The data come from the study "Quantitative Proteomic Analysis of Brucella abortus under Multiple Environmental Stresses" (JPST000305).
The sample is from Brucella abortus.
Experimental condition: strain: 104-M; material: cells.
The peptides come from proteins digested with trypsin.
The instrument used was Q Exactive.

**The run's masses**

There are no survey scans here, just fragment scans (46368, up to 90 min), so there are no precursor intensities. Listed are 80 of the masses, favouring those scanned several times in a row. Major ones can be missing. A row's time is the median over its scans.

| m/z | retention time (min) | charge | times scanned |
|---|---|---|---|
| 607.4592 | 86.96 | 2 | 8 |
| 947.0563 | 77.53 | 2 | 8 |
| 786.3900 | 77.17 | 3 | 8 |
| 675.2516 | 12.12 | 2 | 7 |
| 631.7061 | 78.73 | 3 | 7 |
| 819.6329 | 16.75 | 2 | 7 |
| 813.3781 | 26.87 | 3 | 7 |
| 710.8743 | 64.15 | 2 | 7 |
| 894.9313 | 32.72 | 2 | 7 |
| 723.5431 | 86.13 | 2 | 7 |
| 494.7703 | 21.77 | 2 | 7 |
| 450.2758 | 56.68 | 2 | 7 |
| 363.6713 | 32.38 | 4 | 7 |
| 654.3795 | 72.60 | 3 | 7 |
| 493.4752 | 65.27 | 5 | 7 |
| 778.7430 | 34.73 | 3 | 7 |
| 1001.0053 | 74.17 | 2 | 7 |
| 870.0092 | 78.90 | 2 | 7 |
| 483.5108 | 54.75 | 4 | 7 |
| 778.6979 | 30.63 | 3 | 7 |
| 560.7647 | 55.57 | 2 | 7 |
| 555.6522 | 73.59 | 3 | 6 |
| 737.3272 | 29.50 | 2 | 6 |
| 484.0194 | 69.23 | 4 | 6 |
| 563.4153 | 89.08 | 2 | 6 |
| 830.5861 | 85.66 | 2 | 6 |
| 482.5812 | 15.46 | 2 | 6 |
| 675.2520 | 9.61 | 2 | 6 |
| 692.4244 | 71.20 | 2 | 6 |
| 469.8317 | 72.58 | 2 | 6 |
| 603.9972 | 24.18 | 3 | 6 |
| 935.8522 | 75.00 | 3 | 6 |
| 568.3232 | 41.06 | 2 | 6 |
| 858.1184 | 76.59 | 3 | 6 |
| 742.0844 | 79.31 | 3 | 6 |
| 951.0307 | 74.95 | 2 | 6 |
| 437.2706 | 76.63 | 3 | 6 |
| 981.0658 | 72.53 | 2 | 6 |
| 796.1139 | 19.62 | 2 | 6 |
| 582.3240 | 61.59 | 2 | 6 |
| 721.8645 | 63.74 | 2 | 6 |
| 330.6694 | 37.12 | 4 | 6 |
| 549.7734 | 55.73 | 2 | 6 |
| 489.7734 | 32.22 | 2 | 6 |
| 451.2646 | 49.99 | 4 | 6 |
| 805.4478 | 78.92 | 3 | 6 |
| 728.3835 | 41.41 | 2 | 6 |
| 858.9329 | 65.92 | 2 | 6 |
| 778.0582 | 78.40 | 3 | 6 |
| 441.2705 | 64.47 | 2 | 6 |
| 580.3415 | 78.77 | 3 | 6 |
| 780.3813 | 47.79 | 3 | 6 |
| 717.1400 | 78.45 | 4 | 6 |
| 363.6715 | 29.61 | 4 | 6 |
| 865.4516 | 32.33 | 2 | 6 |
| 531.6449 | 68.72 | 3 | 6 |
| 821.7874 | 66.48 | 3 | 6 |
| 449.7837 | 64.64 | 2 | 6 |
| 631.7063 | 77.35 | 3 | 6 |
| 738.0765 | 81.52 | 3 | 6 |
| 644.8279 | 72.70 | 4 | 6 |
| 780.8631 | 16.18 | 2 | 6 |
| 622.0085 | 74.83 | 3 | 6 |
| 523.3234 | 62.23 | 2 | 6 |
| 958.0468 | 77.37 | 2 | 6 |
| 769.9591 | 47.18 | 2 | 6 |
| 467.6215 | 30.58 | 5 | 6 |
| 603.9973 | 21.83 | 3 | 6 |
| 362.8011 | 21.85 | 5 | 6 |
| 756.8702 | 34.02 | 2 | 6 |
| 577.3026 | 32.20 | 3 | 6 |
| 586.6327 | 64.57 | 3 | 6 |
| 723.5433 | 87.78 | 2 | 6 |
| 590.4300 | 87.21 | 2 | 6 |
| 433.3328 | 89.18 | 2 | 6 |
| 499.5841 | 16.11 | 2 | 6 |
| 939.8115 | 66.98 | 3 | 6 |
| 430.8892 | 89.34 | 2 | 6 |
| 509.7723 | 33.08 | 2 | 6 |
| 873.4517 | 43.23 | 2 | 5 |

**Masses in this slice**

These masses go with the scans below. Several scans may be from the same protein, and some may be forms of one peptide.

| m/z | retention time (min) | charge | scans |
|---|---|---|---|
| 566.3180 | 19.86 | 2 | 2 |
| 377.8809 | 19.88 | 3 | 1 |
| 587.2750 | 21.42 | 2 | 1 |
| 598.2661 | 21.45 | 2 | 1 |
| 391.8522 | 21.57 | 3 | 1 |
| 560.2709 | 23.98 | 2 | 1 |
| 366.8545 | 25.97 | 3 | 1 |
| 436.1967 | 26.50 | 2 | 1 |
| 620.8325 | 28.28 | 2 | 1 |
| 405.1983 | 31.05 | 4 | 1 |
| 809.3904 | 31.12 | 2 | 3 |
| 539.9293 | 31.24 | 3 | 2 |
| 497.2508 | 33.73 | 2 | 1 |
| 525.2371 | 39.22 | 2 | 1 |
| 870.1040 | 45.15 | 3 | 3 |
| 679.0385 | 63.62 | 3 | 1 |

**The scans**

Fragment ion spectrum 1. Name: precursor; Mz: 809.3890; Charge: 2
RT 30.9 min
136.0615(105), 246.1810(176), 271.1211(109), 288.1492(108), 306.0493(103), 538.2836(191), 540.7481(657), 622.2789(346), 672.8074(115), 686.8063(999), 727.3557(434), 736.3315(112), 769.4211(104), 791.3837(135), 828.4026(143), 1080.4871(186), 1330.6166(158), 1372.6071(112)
Best hit: MRPNIDTHDYEVK (confidence 99%)
Marked peaks:
y2: 246.18
b2-17: 271.12
b2: 288.15
y4: 538.28
b9(2+): 540.75
b10(2+): 622.28
b11(2+): 686.81
b6: 727.36
b12(2+): 736.33
b7: 828.40
b9: 1080.49
y11: 1330.62
b11: 1372.61

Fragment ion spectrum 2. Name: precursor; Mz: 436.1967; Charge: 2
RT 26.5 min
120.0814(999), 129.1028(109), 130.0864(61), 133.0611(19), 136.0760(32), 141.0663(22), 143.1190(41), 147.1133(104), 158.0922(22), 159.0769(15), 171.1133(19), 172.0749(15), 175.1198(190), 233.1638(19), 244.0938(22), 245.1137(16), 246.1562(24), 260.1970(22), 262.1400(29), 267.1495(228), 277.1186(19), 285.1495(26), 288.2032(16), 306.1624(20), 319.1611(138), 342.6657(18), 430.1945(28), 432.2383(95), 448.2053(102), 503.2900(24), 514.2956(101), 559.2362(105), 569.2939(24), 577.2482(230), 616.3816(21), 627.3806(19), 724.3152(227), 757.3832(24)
Best hit: FFEEGDK (confidence 99%)
Marked peaks:
immonium F: 120.08
y1-18: 129.10
y1-17: 130.09
y1: 147.11
y2-17: 245.11
y2: 262.14
a2: 267.15
FE internal: 277.12
y3: 319.16
y4-18: 430.19
y4: 448.21
y5-18: 559.24
y5: 577.25
y6: 724.32

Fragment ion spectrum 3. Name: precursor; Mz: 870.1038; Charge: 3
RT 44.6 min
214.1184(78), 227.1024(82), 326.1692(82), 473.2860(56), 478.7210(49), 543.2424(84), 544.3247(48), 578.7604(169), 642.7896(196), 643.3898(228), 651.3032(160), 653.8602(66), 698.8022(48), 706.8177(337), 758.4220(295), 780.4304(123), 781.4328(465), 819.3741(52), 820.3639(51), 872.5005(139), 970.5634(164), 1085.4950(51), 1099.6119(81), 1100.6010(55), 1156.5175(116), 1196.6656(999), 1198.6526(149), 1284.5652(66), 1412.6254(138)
Best hit: no reliable match

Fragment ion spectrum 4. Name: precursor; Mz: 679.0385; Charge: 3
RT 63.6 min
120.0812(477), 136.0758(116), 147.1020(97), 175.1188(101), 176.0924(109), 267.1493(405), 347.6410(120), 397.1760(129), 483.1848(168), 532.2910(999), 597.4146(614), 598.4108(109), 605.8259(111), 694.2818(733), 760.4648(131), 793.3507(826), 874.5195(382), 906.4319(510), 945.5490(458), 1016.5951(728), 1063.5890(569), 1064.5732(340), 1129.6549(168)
Best hit: HETDPNVLIAANYPLLVR (confidence 99%)
Marked peaks:
immonium Y: 136.08
y1: 175.12
b6(2+): 347.64
b7(2+): 397.18
b4: 483.18
y5: 597.41
b6: 694.28
y6: 760.46
b7: 793.35
y7: 874.52
b8: 906.43
y8: 945.55
y9: 1016.60
y10: 1129.65

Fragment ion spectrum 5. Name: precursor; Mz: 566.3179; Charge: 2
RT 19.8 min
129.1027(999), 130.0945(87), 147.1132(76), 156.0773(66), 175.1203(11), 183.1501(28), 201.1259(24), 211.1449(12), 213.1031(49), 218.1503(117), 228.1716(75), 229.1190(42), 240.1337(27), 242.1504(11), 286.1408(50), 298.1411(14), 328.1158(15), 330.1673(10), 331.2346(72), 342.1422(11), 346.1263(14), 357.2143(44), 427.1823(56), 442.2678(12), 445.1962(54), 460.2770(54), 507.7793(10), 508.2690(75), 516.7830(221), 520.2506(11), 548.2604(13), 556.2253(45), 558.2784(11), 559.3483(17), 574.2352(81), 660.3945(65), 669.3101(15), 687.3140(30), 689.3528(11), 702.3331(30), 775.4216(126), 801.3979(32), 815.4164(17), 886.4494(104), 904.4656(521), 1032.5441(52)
Best hit: VKEDTVEIAK (confidence 99%)
Marked peaks:
y1-18: 129.10
y1: 147.11
y2-17: 201.13
b2-17: 211.14
y2: 218.15
b2: 228.17
VE internal: 229.12
EDT-18 internal: 328.12
TVE internal: 330.17
y3: 331.23
EDT internal: 346.13
b3: 357.21
y4-18: 442.27
EDTV internal: 445.20
y4: 460.28
y9-18(2+): 507.78
y9-17(2+): 508.27
y9(2+): 516.78
y5: 559.35
y6: 660.39
y7: 775.42
b7: 801.40
y8-18: 886.45
y8: 904.47

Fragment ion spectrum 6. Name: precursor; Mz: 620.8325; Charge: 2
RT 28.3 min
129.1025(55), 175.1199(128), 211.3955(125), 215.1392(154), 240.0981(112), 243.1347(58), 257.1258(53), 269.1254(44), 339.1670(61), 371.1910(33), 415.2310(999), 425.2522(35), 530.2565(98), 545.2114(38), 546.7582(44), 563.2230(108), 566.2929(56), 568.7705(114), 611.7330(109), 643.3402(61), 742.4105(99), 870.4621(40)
Best hit: LEQQVIDPGNK (confidence 99%)
Marked peaks:
y1-18: 129.10
a2: 215.14
b2: 243.13
QQ internal: 257.13
PGN internal: 269.13
b3: 371.19
y4: 415.23
y5: 530.26
y6: 643.34
y7: 742.41
y8: 870.46

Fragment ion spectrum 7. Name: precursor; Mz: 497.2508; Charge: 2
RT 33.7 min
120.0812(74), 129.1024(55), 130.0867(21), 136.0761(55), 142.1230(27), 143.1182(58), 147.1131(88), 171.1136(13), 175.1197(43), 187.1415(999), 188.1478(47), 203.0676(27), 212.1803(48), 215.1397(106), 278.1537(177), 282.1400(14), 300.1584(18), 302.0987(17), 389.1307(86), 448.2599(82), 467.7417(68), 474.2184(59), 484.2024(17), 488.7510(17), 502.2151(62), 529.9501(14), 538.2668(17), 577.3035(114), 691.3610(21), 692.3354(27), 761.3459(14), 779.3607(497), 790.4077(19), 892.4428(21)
Best hit: TLSDEGIMK (confidence 99%)
Marked peaks:
y1-18: 129.10
y1-17: 130.09
GI-28 internal: 143.12
y1: 147.11
GI internal: 171.11
SD internal: 203.07
b2: 215.14
y2: 278.15
EGI internal: 300.16
DEG internal: 302.10
SDEG internal: 389.13
y4: 448.26
y5: 577.30
y6: 692.34
y7-18: 761.35
y7: 779.36
y8: 892.44

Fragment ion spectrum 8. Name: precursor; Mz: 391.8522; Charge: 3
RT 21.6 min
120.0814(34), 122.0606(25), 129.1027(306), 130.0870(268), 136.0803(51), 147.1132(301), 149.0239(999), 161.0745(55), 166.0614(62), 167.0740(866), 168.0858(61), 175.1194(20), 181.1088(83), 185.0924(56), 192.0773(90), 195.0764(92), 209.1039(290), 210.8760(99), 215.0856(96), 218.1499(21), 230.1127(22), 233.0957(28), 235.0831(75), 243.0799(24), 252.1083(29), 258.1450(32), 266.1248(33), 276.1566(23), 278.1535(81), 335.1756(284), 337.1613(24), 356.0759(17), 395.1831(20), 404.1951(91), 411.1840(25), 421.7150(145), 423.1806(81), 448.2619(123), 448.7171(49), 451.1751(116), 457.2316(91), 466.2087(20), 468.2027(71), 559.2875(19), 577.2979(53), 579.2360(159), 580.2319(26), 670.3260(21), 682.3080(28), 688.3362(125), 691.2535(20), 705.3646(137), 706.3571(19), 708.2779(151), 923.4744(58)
Best hit: EMAHQELGMK (confidence 99%)
Marked peaks:
y1-18: 129.10
y1-17: 130.09
y1: 147.11
a2: 233.10
b2-18: 243.08
y2: 278.15
y3: 335.18
AHQ internal: 337.16
b7-18(2+): 411.18
y7(2+): 421.72
y4: 448.26
y8-17(2+): 448.72
b4-18: 451.18
y8(2+): 457.23
AHQE internal: 466.21
MAHQ internal: 468.20
y5-18: 559.29
y5: 577.30
b5-18: 579.24
y6-17: 688.34
y6: 705.36
b6-18: 708.28

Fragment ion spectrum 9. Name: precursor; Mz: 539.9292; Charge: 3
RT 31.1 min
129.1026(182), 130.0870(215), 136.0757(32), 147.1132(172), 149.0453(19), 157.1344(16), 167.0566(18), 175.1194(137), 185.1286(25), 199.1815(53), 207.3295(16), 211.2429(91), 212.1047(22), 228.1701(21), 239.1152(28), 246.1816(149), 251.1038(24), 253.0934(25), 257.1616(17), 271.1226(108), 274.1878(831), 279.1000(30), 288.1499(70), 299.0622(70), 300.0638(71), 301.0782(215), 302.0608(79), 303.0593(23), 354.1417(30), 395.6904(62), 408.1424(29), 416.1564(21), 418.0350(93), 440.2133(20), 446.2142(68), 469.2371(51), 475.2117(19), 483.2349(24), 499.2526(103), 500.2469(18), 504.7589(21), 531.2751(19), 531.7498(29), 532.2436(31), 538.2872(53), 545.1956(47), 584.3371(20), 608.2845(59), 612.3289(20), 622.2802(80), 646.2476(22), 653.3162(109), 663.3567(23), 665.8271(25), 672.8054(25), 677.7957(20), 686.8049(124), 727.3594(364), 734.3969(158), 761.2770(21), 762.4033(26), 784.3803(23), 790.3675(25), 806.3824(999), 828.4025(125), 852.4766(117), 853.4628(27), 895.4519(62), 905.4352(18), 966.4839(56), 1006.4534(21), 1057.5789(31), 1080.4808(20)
Same neutral mass as scan 1, at another charge and at about the same time. Recurring here: scan 1's b2, b6, b7, b9, b10(2+), b11(2+), y2 and y4.
Best hit: MRPNIDTHDYEVK (confidence 99%)
Marked peaks:
y1-18: 129.10
y1-17: 130.09
immonium Y: 136.08
y1: 147.11
y2-18: 228.17
y2: 246.18
b2-17: 271.12
b2: 288.15
DTH internal: 354.14
y6(2+): 395.69
DYE internal: 408.14
HDY internal: 416.16
PNID internal: 440.21
y7(2+): 446.21
b8(2+): 483.23
b4: 499.25
b9-18(2+): 531.75
b9-17(2+): 532.24
y4: 538.29
HDYE internal: 545.20
a5: 584.34
y10-18(2+): 608.28
b5: 612.33
b10(2+): 622.28
y5: 653.32
y11(2+): 665.83
b11-18(2+): 677.80
b11(2+): 686.80
b6: 727.36
y6: 790.37
b7: 828.40
y8: 1006.45
b9: 1080.48

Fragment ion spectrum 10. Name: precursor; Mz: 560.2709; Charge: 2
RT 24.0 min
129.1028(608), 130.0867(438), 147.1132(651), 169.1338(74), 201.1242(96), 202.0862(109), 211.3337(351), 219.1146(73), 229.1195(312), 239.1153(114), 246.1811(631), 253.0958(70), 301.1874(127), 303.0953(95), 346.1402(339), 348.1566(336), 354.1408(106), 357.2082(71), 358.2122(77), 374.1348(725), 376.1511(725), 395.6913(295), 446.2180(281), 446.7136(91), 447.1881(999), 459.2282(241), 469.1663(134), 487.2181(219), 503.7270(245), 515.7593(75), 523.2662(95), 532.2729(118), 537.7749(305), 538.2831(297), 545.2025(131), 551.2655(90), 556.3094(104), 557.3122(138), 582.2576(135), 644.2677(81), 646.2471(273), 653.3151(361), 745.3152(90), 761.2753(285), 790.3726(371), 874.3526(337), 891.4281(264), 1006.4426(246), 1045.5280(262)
Against scan 1, the neutral mass is about 498.24 Da lighter. The peaks in common include that scan's y2 and y4. Shifted by that mass, divided by the ion's charge: that scan's b6 to 229.12 (b2 here), b9 to 582.26 (b5 here), b11 to 874.35 (b7 here), b12(2+) to 487.22 (b8(2+) here).
Best hit: IDTHDYEVK (confidence 99%)
Marked peaks:
y1-18: 129.10
y1-17: 130.09
y1: 147.11
a2: 201.12
b2: 229.12
TH internal: 239.12
y2: 246.18
HD internal: 253.10
DTH internal: 354.14
y3-18: 357.21
y6(2+): 395.69
y7(2+): 446.22
DTHD internal: 469.17
b8(2+): 487.22
y8(2+): 503.73
y4: 538.28
HDYE internal: 545.20
prec-18(2+): 551.27
b5: 582.26
y5: 653.32
b6: 745.32
y6: 790.37
b7: 874.35
y7: 891.43
y8: 1006.44

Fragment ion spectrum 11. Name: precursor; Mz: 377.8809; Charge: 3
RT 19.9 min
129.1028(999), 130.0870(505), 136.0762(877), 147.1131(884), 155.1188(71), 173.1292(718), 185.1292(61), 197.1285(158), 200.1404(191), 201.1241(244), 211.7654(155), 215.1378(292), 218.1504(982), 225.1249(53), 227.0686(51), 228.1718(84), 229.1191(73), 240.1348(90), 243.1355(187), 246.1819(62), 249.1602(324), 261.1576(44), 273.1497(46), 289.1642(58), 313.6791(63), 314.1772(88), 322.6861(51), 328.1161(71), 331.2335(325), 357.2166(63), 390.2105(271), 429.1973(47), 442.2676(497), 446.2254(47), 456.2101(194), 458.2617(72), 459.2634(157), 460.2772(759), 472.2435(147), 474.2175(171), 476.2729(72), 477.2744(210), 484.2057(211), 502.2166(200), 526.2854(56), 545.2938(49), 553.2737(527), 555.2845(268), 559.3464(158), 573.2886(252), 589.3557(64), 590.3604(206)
The same neutral mass as scan 5, at another charge and at about the same time. Recurring here: that scan's b2, b3, y1, y2, y3, y4 and y5.
Best hit: VKEDTVEIAK (confidence 99%)
Marked peaks:
y1-18: 129.10
y1-17: 130.09
y1: 147.11
IA internal: 185.13
y2-18: 200.14
y2-17: 201.12
EI-28 internal: 215.14
y2: 218.15
EI-18 internal: 225.12
b2: 228.17
VE internal: 229.12
EI internal: 243.14
y3: 331.23
b3: 357.22
y4-18: 442.27
y4: 460.28
b4: 472.24
KEDT internal: 474.22
a5: 545.29
b5-18: 555.28
y5: 559.35
b5: 573.29

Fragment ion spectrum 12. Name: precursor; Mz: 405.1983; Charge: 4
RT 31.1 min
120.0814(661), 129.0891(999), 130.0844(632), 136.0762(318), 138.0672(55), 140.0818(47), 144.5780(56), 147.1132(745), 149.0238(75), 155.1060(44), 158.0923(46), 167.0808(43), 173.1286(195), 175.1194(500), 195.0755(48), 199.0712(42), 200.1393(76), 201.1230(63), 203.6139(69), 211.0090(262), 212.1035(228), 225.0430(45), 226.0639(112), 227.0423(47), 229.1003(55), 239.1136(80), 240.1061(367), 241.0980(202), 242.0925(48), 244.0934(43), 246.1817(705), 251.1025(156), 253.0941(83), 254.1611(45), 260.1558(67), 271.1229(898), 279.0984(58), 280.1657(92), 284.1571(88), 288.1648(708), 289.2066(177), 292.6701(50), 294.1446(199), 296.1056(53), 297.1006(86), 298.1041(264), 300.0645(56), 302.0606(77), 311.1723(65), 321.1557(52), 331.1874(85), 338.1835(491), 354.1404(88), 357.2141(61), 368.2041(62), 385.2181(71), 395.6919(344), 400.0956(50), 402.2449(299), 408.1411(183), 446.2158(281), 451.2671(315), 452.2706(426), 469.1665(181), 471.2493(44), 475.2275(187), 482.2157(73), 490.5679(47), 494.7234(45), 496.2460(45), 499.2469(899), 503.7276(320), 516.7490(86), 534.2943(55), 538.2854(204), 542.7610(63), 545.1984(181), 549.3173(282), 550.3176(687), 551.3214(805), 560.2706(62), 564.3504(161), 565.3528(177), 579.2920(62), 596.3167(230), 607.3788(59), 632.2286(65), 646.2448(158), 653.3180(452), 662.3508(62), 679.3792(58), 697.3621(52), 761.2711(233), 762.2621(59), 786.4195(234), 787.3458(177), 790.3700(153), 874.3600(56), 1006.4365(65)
Same neutral mass as scan 9, in a different charge state and at about the same time. Shared peaks include scan 9's y1, y2, y4, y5, y6, y6(2+), y7(2+) and y8.
Best hit: MRPNIDTHDYEVK (confidence 99%)
Marked peaks:
y1-17: 130.08
immonium Y: 136.08
b2(2+): 144.58
y1: 147.11
y2: 246.18
a2: 260.16
b2-17: 271.12
DTH internal: 354.14
y3-18: 357.21
RPN internal: 368.20
y6(2+): 395.69
DYE internal: 408.14
y7(2+): 446.22
DTHD internal: 469.17
a4: 471.25
b4-17: 482.22
y8-18(2+): 494.72
y12(3+): 496.25
b4: 499.25
y8(2+): 503.73
y4: 538.29
HDYE internal: 545.20
y9(2+): 560.27
y5: 653.32
y6: 790.37
y8: 1006.44

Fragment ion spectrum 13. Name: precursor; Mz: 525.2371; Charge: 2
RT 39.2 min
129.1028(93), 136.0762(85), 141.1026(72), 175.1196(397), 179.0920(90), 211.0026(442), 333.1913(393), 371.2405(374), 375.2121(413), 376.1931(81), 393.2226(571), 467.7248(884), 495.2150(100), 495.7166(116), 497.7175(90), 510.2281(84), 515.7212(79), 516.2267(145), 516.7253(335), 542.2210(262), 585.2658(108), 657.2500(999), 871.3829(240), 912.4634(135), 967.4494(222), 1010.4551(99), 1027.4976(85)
Best hit: unknown

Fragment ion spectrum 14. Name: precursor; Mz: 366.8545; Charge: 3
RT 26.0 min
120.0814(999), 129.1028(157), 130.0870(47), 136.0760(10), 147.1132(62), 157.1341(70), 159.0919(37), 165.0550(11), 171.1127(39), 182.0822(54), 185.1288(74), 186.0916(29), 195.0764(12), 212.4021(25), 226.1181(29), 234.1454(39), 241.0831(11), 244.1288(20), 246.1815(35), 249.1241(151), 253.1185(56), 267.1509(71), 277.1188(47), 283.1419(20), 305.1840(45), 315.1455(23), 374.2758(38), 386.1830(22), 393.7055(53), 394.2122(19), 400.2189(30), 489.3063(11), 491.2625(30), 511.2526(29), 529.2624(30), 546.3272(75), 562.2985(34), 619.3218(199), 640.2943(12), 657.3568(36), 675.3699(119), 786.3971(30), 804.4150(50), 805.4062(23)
Compared with scan 2, the neutral mass is about 227.16 Da heavier. The peaks in common include scan 2's y1. Moved by the same mass: that scan's y2 to 489.31 (y4 here), y3 to 546.33 (y5 here), y4 to 675.37 (y6 here), y5 to 804.42 (y7 here).
Best hit: FFEEGDKVK (confidence 99%)
Marked peaks:
immonium F: 120.08
y1-18: 129.10
y1-17: 130.09
y1: 147.11
DK internal: 244.13
y2: 246.18
FE-28 internal: 249.12
a2: 267.15
FE internal: 277.12
y3: 374.28
y7-18(2+): 393.71
GDKV internal: 400.22
y4: 489.31
y5: 546.33
y6-18: 657.36
y6: 675.37
y7-18: 786.40
y7: 804.42
Likely also present: IGAWASK, charge 2, m/z 366.71; its peaks: b2 171.11, y2 234.15, y3 305.18, y4 491.26, y5 562.30, y6 619.32

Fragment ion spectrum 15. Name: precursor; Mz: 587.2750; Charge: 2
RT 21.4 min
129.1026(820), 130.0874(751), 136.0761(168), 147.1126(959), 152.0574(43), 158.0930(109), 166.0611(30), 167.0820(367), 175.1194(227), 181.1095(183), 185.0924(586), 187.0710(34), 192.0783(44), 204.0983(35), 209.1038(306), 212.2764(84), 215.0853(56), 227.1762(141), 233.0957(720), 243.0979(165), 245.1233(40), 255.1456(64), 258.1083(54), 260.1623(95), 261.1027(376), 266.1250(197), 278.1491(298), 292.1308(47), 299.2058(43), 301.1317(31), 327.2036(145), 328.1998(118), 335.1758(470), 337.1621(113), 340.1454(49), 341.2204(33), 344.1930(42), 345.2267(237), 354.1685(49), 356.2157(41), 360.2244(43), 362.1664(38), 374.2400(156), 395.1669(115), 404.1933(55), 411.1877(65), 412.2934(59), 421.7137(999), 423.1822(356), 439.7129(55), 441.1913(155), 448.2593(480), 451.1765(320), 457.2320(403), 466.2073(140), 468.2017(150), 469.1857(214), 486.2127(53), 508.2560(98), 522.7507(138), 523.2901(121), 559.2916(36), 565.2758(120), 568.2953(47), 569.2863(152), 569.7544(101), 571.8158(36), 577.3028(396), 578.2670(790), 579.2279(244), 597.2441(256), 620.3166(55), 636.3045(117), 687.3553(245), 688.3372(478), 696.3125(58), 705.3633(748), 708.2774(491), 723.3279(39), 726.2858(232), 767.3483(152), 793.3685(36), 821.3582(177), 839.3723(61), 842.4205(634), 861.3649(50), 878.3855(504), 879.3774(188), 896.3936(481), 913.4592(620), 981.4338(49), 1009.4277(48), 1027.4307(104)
The same neutral mass as scan 8, in a different charge state and at about the same time. Shared peaks include that scan's y1, y2, y3, y4, y5, y6, y7(2+) and y8(2+).
Best hit: EMAHQELGMK (confidence 99%)
Marked peaks:
y1-18: 129.10
y1-17: 130.09
y1: 147.11
AH-28 internal: 181.11
AH internal: 209.10
a2: 233.10
QE internal: 258.11
HQ internal: 266.13
y2: 278.15
y3: 335.18
AHQ internal: 337.16
MAH internal: 340.15
HQE internal: 395.17
b7-18(2+): 411.19
y7(2+): 421.71
a4: 441.19
y4: 448.26
b4-18: 451.18
y8(2+): 457.23
AHQE internal: 466.21
MAHQ internal: 468.20
b4: 469.19
y9(2+): 522.75
y5-18: 559.29
y5: 577.30
prec-18(2+): 578.27
b5-18: 579.23
b5: 597.24
y6-18: 687.36
y6-17: 688.34
y6: 705.36
b6-18: 708.28
b6: 726.29
b7-18: 821.36
b7: 839.37
y7: 842.42
b8-18: 878.39
b8-17: 879.38
b8: 896.39
y8: 913.46
b9-18: 1009.43
b9: 1027.43

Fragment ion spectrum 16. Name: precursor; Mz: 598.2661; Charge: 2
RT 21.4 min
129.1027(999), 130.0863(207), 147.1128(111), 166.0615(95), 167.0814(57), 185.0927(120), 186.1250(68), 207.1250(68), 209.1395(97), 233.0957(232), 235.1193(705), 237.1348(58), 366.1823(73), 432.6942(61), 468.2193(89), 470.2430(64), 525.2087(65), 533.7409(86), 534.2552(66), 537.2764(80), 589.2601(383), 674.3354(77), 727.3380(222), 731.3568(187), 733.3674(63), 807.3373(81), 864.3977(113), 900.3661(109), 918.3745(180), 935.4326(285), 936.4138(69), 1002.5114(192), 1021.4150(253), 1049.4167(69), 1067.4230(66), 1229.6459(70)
Relative to scan 15, the neutral mass is about 21.98 Da heavier. The peaks in common include that scan's y1. Moved by the same mass: that scan's b8 to 918.37, b9 to 1049.42, y6 to 727.34, y7 to 864.40, y8 to 935.43.
Best hit: EMAHQELGMK with a sodium ion in place of a proton (+21.982 Da) (unlocalised) (confidence 90%)
Marked peaks:
y1-18: 129.10
y1-17: 130.09
y1: 147.11
a2: 233.10
y8(2+): 468.22
b9(2+): 525.21
y9(2+): 533.74
prec-18(2+): 589.26
y6: 727.34
y7: 864.40
b8-18: 900.37
b8: 918.37
y8: 935.43
a9: 1021.42
b9: 1049.42

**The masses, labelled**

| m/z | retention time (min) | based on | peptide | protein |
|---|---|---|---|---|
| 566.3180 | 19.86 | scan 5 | VKEDTVEIAK | infC |
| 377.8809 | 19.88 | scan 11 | VKEDTVEIAK | infC |
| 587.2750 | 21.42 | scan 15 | EMAHQELGMK | infC |
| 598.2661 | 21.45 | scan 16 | EMAHQELGMK with a sodium ion in place of a proton (+21.982 Da) (unlocalised) | infC |
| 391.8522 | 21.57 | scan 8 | EMAHQELGMK | infC |
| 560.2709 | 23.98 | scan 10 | IDTHDYEVK | infC |
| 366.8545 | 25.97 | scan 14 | FFEEGDKVK | infC |
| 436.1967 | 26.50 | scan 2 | FFEEGDK | infC |
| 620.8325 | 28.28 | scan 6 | LEQQVIDPGNK | Phosphate transport system permease protein PstA (Q57AC3) |
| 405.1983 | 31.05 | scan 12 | MRPNIDTHDYEVK | infC |
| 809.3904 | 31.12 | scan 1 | MRPNIDTHDYEVK | infC |
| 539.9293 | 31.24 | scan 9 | MRPNIDTHDYEVK | infC |
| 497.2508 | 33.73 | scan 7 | TLSDEGIMK | Phosphate transport system permease protein PstA (Q57AC3) |
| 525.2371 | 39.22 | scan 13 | unassigned | - |
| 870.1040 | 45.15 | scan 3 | unassigned | - |
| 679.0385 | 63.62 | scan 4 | HETDPNVLIAANYPLLVR | Phosphate transport system permease protein PstA (Q57AC3) |

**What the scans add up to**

- Scans 1, 2, 5, 8, 9, 10, 11, 12, 14, 15 and 16: 6 peptides of Translation initiation factor IF-3 (infC, P0A3L0). These scans cover residues 100-112, 119-127, 136-145 and 150-159 of its 178 residues.
- Scans 4, 6 and 7: 3 peptides of Phosphate transport system permease protein PstA (BruAb1_2115, Q57AC3). These scans cover residues 71-99 and 185-193 of its 436 residues.